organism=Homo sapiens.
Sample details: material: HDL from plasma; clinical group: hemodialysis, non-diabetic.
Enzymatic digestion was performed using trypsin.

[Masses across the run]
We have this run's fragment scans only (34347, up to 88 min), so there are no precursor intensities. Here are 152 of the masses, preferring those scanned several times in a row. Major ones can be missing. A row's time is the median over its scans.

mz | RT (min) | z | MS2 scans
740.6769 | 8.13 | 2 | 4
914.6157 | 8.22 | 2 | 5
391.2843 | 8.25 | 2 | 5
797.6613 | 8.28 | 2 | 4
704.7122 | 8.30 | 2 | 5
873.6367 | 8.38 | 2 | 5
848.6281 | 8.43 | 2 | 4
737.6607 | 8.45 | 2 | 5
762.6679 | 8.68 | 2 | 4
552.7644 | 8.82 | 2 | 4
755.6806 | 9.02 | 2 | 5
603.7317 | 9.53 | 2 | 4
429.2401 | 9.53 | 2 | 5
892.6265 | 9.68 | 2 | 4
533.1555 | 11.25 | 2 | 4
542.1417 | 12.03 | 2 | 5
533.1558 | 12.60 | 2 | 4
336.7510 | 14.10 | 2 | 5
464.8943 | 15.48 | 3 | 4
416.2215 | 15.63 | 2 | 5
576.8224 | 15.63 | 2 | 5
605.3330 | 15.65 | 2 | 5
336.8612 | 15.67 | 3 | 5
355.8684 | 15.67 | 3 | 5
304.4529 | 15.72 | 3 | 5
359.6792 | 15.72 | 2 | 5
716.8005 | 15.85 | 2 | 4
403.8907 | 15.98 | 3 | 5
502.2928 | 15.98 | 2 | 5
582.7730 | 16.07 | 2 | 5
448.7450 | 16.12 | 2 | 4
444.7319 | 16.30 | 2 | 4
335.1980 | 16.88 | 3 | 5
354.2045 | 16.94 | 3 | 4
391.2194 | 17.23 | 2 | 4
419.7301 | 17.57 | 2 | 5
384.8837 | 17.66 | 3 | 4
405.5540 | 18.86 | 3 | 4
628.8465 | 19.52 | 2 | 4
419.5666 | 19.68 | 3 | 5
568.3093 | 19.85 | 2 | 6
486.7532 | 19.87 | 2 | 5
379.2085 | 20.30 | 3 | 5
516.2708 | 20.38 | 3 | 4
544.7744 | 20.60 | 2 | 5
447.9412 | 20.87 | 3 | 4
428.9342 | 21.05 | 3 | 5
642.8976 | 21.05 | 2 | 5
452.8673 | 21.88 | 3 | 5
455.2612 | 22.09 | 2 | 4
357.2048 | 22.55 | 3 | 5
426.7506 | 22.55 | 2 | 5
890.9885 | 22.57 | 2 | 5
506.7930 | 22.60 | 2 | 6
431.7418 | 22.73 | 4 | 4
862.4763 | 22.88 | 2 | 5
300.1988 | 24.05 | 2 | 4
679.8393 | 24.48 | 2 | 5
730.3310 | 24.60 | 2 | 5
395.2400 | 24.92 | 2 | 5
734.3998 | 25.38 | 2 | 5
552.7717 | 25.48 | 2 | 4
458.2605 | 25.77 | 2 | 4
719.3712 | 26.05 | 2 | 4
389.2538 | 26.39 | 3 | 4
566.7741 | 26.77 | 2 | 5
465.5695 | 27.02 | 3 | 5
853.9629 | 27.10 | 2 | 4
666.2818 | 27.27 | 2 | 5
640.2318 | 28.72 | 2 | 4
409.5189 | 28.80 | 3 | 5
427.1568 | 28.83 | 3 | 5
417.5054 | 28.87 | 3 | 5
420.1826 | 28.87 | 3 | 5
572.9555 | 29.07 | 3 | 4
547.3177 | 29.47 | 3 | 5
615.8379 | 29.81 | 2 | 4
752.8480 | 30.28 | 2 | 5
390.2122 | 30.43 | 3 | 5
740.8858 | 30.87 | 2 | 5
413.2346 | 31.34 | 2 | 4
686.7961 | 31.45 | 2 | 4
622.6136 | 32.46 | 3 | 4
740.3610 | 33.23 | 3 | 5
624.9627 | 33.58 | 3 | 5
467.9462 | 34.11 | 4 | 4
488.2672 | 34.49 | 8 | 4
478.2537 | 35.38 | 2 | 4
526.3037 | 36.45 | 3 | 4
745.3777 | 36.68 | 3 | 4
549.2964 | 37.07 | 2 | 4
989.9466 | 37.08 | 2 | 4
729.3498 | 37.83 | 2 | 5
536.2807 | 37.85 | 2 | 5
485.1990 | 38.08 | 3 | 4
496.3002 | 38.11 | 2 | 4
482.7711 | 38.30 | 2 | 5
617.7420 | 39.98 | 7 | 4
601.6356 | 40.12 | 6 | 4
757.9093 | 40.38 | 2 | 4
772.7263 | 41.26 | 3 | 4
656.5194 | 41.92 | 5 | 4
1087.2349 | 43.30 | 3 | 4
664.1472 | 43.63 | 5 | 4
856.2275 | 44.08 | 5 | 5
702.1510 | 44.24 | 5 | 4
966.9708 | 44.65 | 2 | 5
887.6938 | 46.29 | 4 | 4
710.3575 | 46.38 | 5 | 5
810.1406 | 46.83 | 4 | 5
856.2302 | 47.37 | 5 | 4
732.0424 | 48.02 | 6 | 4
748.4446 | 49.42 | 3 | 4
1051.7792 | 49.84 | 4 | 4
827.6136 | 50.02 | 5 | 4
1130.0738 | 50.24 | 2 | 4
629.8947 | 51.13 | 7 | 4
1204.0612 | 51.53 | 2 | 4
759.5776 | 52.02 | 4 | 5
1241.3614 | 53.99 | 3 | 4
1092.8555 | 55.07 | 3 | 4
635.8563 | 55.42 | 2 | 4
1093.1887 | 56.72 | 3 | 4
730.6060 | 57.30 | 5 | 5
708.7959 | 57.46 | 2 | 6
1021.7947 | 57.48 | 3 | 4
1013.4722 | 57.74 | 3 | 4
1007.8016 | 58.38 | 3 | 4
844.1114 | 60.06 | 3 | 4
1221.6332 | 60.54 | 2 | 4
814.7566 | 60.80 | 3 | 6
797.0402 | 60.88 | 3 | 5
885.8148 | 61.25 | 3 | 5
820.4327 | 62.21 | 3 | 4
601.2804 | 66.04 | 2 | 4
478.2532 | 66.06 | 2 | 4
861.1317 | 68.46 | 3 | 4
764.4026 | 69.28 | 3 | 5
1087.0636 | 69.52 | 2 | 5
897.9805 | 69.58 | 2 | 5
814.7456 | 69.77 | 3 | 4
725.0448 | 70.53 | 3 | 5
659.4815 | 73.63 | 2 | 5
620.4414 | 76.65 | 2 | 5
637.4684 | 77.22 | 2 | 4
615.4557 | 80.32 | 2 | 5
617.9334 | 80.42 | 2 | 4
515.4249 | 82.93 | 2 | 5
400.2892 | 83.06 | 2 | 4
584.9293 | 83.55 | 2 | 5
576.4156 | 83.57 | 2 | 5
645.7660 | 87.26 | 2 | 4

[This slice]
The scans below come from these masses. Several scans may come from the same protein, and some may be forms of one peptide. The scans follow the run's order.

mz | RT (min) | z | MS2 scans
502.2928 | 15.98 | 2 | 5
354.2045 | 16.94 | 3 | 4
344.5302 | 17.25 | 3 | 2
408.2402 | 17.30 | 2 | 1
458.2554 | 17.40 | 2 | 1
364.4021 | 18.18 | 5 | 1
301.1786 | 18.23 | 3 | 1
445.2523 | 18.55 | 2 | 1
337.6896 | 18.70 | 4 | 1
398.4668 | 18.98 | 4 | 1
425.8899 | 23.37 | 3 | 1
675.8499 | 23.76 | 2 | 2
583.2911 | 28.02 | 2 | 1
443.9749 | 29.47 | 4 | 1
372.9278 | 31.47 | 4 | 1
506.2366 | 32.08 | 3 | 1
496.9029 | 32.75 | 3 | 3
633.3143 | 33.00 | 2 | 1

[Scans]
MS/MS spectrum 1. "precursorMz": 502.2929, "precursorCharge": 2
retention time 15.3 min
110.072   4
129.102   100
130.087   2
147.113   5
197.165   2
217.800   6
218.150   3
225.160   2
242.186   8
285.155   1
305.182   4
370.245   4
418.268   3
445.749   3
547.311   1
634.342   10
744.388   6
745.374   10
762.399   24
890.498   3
Leading candidate: IKQSELSAK
Estimated probability: 99%
Protein: Apolipoprotein C-I (APOC1, P02654)
Ion assignments:
y1-H2O 129.102
y7 762.399
y7-NH3 745.374
y6 634.342
b2 242.186
y7-H2O 744.388
y1 147.113
y3 305.182
b3 370.245
y8 890.498
y2 218.150
y4 418.268
y8^2+ 445.749
y1-NH3 130.087
b2-NH3 225.160
y5 547.311

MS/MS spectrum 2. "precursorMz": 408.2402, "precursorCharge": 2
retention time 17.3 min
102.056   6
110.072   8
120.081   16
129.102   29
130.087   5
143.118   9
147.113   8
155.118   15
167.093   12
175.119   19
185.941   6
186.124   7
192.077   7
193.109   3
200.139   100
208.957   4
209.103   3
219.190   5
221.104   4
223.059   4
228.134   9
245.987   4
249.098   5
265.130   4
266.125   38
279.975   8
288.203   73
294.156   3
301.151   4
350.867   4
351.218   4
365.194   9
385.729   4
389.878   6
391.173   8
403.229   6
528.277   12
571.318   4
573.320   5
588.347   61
Leading candidate: [+57.0215]-GIGKDIR
Estimated probability: 80%
Protein: Apolipoprotein L1 (APOL1, O14791), if the peptide is right
Ion assignments:
a2 200.139
y2 288.203
y5 588.347
y1 175.119
b5 528.277
b2 228.134
internal GK 186.124
y3 403.229
y5-NH3 571.318
y6^2+ 351.218
internal GKD 301.151

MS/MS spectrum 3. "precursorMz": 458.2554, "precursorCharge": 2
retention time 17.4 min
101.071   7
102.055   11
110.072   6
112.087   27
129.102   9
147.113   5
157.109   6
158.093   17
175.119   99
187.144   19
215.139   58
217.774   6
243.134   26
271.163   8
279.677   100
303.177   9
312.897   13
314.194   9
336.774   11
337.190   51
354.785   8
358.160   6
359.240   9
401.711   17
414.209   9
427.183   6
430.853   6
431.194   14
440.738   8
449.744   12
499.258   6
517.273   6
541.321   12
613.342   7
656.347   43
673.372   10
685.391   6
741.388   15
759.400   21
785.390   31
Leading candidate: LEDNIRR
Estimated probability: 95%
Protein: Apolipoprotein L1 (APOL1, O14791)
Ion assignments:
y4^2+ 279.677
y1 175.119
a2 215.139
y5^2+ 337.190
y5-NH3 656.347
y6-NH3 785.390
imm R-NH3 112.087
b2 243.134
y6^2+ 401.711
y1-NH3 158.093
b6 741.388
p-NH3^2+ 449.744
y4-NH3 541.321
imm E 102.055
y5 673.372
y2-NH3 314.194
y4-NH3^2+ 271.163
y1-H2O 157.109
b3 358.160
internal DNIR 499.258

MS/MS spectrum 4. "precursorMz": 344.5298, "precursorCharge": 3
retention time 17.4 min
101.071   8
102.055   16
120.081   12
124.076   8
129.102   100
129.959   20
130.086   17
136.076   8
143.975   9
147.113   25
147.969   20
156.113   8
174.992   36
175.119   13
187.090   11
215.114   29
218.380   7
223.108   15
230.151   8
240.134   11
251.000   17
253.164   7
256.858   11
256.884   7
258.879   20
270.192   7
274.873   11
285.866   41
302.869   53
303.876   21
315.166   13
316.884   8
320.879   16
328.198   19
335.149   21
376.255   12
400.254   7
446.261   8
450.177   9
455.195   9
Leading candidate: IKQSELS[+27.9949]AK
Estimated probability: 35%
Protein: Apolipoprotein C-I (APOC1, P02654), if the peptide is right
Ion assignments:
y1-H2O 129.102
y1 147.113
y1-NH3 130.086
imm E 102.055
y3-H2O 315.166
y4 446.261
imm Q 101.071

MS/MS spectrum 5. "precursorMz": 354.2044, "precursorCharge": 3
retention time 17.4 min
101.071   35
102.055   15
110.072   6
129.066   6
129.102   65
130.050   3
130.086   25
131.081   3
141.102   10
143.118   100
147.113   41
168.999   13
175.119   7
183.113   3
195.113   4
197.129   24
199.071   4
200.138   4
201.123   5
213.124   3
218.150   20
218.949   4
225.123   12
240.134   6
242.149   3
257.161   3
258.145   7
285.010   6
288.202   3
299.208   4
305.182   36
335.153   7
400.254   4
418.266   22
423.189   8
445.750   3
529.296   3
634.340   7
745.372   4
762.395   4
Relative to scan 1, the neutral mass is about 57.02 Da heavier. Recurring here: that scan's y1, y2, y3, y4, y6, y7 and y8^2+. Moved by the same mass: that scan's b2 to 299.208.
Leading candidate: [+57.0215]-IKQSELSAK
Estimated probability: 85%
Protein: Apolipoprotein C-I (APOC1, P02654)
Ion assignments:
a1 143.118
y1-H2O 129.102
y1 147.113
y3 305.182
imm Q 101.071
y1-NH3 130.086
y4 418.266
y2 218.150
imm E 102.055
b2-H2O^2+ 141.102
y6 634.340
y2-NH3 201.123
b2 299.208
y2-H2O 200.138
y4-H2O 400.254
y7 762.395
y7-NH3 745.372
y8^2+ 445.750
internal KQ 257.161
y5-H2O 529.296

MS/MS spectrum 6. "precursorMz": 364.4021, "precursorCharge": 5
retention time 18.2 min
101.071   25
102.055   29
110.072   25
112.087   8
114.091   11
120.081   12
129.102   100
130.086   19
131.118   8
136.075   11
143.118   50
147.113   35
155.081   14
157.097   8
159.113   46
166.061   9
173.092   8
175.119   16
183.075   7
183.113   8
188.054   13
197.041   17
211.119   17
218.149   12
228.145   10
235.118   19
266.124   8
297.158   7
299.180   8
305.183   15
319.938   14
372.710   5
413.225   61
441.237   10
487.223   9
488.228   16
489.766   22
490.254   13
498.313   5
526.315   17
Leading candidate: ARANLQSVPHASASRPR
Estimated probability: 99%
Protein: Apolipoprotein L1 (APOL1, O14791)
Ion assignments:
b4 413.225
imm H 110.072
imm Q 101.071
y9^2+ 489.766
b5 526.315
b2-NH3 211.119
y1 175.119
b2 228.145
y8^2+ 441.237
imm R-NH3 112.087
b3 299.180
a5 498.313
y7^2+ 372.710

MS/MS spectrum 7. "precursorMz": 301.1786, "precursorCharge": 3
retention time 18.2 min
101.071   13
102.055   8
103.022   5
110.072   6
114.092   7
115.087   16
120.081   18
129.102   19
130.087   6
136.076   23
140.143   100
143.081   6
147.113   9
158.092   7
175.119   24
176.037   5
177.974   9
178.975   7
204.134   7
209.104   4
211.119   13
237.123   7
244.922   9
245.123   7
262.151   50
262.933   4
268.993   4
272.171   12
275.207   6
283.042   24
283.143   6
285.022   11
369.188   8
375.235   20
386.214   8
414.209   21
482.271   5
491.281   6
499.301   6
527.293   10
Leading candidate: ARE[+57.0215]LISR
Estimated probability: 60%
Other possibilities: [+57.0215]-ARELISR 15%
Protein: Apolipoprotein C-I (APOC1, P02654), if the peptide is right
Ion assignments (top candidate):
y2 262.151
y1 175.119
b3 414.209
y3 375.235
b2-NH3 211.119
b4 527.293
a3 386.214
y1-NH3 158.092
y2-NH3 245.123
a4 499.301

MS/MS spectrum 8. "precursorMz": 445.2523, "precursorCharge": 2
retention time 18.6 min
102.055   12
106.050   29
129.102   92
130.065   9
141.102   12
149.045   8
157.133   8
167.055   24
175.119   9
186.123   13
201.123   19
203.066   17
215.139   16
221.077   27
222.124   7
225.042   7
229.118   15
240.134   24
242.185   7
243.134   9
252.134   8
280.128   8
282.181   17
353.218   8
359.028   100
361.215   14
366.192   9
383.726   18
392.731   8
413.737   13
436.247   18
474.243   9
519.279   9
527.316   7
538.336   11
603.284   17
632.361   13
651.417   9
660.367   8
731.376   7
Leading candidate: EKLK[+57.0215]IDS
Estimated probability: 75%
Protein: Apolipoprotein C-I (APOC1, P02654) (or a close relative), if the peptide is right
Ion assignments:
y1 106.050
y2 221.077
b2-H2O 240.134
b6-H2O^2+ 383.726
p-H2O^2+ 436.247
y2-H2O 203.066
y5 632.361
a1 102.055
b4-H2O 538.336
y4 519.279
b5-H2O 651.417
b6^2+ 392.731
b3-H2O 353.218
internal LK[+57.0215]ID 527.316

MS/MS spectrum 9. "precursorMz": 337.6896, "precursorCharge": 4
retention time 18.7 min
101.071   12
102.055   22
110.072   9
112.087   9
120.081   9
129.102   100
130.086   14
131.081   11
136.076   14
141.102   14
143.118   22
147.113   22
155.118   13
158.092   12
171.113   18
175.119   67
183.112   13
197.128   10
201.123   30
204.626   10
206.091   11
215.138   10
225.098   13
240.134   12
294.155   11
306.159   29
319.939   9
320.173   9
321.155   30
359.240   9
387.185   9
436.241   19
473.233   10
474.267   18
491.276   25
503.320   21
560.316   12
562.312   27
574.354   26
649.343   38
Relative to scan 1, this peptide measures about 344.16 Da heavier. Shifted by that mass: scan 1's y1 to 491.276 (y3 here), y2 to 562.312 (y4 here), y3 to 649.343 (y5 here).
Leading candidate: IKQSELSAK[+57.0215]MR
Estimated probability: 75%
Protein: Apolipoprotein C-I (APOC1, P02654), if the peptide is right
Ion assignments:
y1 175.119
y5 649.343
y2 306.159
y4 562.312
y3 491.276
imm E 102.055
y1-NH3 158.092
imm Q 101.071
internal KQSE 473.233
imm R-NH3 112.087

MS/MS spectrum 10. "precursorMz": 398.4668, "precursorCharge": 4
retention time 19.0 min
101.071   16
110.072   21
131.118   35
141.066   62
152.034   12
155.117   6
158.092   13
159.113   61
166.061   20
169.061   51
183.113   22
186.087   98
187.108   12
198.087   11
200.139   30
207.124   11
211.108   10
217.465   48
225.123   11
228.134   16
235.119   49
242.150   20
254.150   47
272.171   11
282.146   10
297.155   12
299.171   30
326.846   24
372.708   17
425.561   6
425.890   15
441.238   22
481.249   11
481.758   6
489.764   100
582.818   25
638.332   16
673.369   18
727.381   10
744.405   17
Against scan 6, the neutral mass is about 227.14 Da lighter. Recurring here: scan 6's y7^2+, y8^2+ and y9^2+. Shifted by that mass: that scan's b4 to 186.087 (b2 here), b5 to 299.171 (b3 here).
Leading candidate: ANLQSVPHASASRPR
Estimated probability: 99%
Protein: Apolipoprotein L1 (APOL1, O14791)
Ion assignments:
y9^2+ 489.764
b2 186.087
internal SV-CO 159.113
b2-NH3 169.061
internal PH 235.119
internal NL-CO 200.139
b3 299.171
y11^2+ 582.818
y9^3+ 326.846
y8^2+ 441.238
imm H 110.072
internal LQ 242.150
y6 673.369
y7^2+ 372.708
y7 744.405
imm Q 101.071
internal NL 228.134
y12-NH3^2+ 638.332
a2 158.092
internal SV 187.108
internal PH-CO 207.124
y9-NH3^2+ 481.249
y2 272.171
y7-NH3 727.381
b3-NH3 282.146

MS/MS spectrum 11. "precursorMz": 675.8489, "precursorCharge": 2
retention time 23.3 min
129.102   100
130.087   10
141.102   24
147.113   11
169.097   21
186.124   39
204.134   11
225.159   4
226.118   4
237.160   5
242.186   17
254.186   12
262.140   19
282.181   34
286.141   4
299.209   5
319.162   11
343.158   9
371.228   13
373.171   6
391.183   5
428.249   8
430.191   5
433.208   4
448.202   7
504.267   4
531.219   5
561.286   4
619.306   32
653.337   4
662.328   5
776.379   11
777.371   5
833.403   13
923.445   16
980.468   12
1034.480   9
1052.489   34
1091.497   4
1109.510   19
Leading candidate: no peptide assigned

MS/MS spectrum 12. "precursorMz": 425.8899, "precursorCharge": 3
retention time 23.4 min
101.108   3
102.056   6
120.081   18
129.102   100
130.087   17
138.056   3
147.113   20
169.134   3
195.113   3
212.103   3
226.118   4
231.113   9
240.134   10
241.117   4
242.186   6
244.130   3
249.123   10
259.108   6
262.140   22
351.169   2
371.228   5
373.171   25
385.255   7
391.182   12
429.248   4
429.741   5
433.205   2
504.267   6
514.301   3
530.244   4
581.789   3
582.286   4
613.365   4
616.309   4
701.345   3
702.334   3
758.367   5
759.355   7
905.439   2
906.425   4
Leading candidate: none found

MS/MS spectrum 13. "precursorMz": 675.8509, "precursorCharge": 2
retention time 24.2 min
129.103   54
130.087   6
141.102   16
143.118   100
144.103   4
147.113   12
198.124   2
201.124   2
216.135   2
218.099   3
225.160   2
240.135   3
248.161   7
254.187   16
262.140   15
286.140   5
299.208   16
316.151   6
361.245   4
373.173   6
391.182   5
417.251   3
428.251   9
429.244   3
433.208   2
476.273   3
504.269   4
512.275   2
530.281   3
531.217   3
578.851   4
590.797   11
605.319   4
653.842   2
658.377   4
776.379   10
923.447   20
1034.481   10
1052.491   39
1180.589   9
Leading candidate: [+57.0215]-LKEFGNTLEDK
Estimated probability: 85%
Protein: Apolipoprotein C-I (APOC1, P02654)
Ion assignments:
a1 143.118
y1-H2O 129.103
y9 1052.491
y8 923.447
b2 299.208
y2 262.140
y1 147.113
y10^2+ 590.797
y7 776.379
y9-H2O 1034.481
b3 428.251
y10 1180.589
y3-H2O 373.173
y1-NH3 130.087
y3 391.182
y4 504.269
y5 605.319

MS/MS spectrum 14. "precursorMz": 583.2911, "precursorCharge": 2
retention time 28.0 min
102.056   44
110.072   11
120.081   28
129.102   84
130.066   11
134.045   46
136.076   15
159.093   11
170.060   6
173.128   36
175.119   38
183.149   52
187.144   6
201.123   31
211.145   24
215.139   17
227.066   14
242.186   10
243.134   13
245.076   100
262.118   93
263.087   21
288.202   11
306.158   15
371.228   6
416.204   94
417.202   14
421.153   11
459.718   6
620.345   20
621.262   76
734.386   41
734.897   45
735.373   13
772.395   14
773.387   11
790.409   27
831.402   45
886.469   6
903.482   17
Leading candidate: LKEFGNTLED
Estimated probability: 99%
Protein: Apolipoprotein C-I (APOC1, P02654)
Ion assignments:
y2-H2O 245.076
y1 134.045
imm E 102.056
imm F 120.081
b7 790.409
y2 263.087
b7-H2O 772.395
b7-NH3 773.387
b2 242.186
b3 371.228
b8-NH3 886.469

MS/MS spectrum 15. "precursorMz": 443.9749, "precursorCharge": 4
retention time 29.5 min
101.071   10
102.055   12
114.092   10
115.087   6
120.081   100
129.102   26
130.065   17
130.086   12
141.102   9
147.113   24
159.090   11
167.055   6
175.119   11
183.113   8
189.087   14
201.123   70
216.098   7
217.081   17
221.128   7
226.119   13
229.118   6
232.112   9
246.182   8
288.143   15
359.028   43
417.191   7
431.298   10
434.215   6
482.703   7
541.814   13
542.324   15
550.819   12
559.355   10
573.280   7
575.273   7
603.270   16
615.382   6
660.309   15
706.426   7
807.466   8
Leading candidate: MREWFSETFQK[+57.0215]VK
Estimated probability: 90%
Protein: Apolipoprotein C-I (APOC1, P02654)
Ion assignments:
imm F 120.081
y1-H2O 129.102
y1 147.113
b4 603.270
y4-NH3 542.324
imm E 102.055
y1-NH3 130.086
imm W 159.090
y3 431.298
imm Q 101.071
y4 559.355
y2 246.182
y6 807.466
y5 706.426
b3 417.191
a4 575.273

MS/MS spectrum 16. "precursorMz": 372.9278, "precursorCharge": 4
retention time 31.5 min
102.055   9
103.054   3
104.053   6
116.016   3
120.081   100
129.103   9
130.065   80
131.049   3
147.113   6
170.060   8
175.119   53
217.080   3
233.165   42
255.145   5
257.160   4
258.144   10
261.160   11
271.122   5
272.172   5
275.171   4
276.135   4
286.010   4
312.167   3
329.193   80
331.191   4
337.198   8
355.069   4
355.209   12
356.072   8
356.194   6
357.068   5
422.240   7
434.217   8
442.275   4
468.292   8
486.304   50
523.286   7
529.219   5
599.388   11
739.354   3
Against scan 15, the neutral mass is about 284.19 Da lighter. The peaks in common include scan 15's y1. Moved by the same mass: scan 15's y4 to 275.171 (y2 here), y5 to 422.240 (y3 here), y6 to 523.286 (y4 here).
Leading candidate: MREWFSETFQK
Estimated probability: 99%
Protein: Apolipoprotein C-I (APOC1, P02654)
Ion assignments:
imm F 120.081
y2-NH3 258.144
imm E 102.055
y1-H2O 129.103
y3 422.240
y4 523.286
imm M 104.053
y1 147.113
b2-NH3 271.122
y2 275.171
y2-H2O 257.160
y6 739.354

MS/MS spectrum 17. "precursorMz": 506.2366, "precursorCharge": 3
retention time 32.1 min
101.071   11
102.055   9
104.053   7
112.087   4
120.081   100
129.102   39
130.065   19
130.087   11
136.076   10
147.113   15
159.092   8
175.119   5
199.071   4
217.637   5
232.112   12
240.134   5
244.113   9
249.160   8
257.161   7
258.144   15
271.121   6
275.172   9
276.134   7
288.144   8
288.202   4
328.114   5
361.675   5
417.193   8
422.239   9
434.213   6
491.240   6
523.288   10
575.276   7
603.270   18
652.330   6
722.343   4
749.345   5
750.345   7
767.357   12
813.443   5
Relative to scan 16, the neutral mass is about 28.01 Da heavier. Shared peaks include that scan's y1, y2, y3 and y4. Shifted by that mass: scan 16's y6 to 767.357.
Leading candidate: MREWFS[+27.9949]ETFQK
Estimated probability: 90%
Protein: Apolipoprotein C-I (APOC1, P02654)
Ion assignments:
imm F 120.081
y1-H2O 129.102
b4 603.270
y1 147.113
y2-NH3 258.144
y6 767.357
imm Q 101.071
y1-NH3 130.087
y4 523.288
y2 275.172
y3 422.239
imm E 102.055
b3 417.193
imm W 159.092
b5 750.345
internal FQ 276.134
y2-H2O 257.161
a4 575.276
imm M 104.053
b2-NH3 271.121
y5 652.330
y6-H2O 749.345
imm R-NH3 112.087
a5 722.343

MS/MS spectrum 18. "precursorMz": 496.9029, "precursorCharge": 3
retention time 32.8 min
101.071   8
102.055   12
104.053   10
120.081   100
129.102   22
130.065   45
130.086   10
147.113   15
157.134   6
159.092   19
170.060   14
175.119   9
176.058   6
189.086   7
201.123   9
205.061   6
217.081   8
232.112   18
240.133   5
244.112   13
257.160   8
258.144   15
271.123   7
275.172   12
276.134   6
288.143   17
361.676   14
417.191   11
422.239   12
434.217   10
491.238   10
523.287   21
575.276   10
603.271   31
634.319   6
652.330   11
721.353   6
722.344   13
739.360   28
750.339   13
Same neutral mass as scan 16, in a different charge state. Recurring here: that scan's y1, y2, y3, y4 and y6.
Leading candidate: MREWFSETFQK
Estimated probability: 99%
Protein: Apolipoprotein C-I (APOC1, P02654)
Ion assignments:
imm F 120.081
b4 603.271
y6 739.360
y1-H2O 129.102
y4 523.287
imm W 159.092
y2-NH3 258.144
y1 147.113
a5 722.344
b5 750.339
imm E 102.055
y2 275.172
y3 422.239
b3 417.191
y5 652.330
imm M 104.053
y1-NH3 130.086
a4 575.276
internal SE 217.081
imm Q 101.071
y2-H2O 257.160
internal SE-CO 189.086
b2-NH3 271.123
internal FQ 276.134
y6-H2O 721.353
y5-H2O 634.319

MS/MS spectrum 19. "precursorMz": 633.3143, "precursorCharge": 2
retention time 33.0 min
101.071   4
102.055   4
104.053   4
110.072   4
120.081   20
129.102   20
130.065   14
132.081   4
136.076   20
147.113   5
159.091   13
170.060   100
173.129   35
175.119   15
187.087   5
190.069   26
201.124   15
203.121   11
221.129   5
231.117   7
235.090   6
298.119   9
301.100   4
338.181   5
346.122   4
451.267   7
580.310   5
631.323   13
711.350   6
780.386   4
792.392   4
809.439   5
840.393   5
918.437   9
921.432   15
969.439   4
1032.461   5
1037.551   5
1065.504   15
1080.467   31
Leading candidate: TVFGTEPDMIR
Estimated probability: 90%
Protein: Beta-Ala-His dipeptidase (CNDP1, Q96KN2)
Ion assignments:
a2 173.129
imm F 120.081
y1 175.119
b2 201.124
y9 1065.504
y5 631.323
y8 918.437
imm E 102.055
imm M 104.053

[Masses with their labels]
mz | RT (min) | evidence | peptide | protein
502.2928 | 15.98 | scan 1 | IKQSELSAK | APOC1
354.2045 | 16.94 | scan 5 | [+57.0215]-IKQSELSAK | APOC1
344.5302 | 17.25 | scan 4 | IKQSELS[+27.9949]AK (only a guess) | APOC1, if the peptide is right
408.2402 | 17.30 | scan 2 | [+57.0215]-GIGKDIR (uncertain) | APOL1, if the peptide is right
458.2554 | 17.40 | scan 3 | LEDNIRR | APOL1
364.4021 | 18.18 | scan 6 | ARANLQSVPHASASRPR | APOL1
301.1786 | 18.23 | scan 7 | ARE[+57.0215]LISR (uncertain) | APOC1, if the peptide is right
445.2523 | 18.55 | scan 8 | EKLK[+57.0215]IDS (uncertain) | APOC1 (or a close relative), if the peptide is right
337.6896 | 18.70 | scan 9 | IKQSELSAK[+57.0215]MR (uncertain) | APOC1, if the peptide is right
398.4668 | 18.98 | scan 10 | ANLQSVPHASASRPR | APOL1
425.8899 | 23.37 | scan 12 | no label | -
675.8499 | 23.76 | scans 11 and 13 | [+57.0215]-LKEFGNTLEDK | APOC1
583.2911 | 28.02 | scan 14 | LKEFGNTLED | APOC1
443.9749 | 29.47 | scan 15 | MREWFSETFQK[+57.0215]VK | APOC1
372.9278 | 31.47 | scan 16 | MREWFSETFQK | APOC1
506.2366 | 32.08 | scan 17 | MREWFS[+27.9949]ETFQK | APOC1
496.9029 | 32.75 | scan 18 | MREWFSETFQK | APOC1
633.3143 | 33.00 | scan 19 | TVFGTEPDMIR | CNDP1

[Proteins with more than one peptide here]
- Scans 1, 5, 13, 14, 15, 16, 17 and 18: 5 peptides of Apolipoprotein C-I (APOC1, P02654). These scans cover residues 37-47 and 55-76 of its 83 residues. Scans 4, 7, 8 and 9 may belong here too.
- Scans 3, 6 and 10: 3 peptides of Apolipoprotein L1 (APOL1, O14791). These scans cover residues 151-157 and 289-305 of its 398 residues. Scan 2 may belong here too.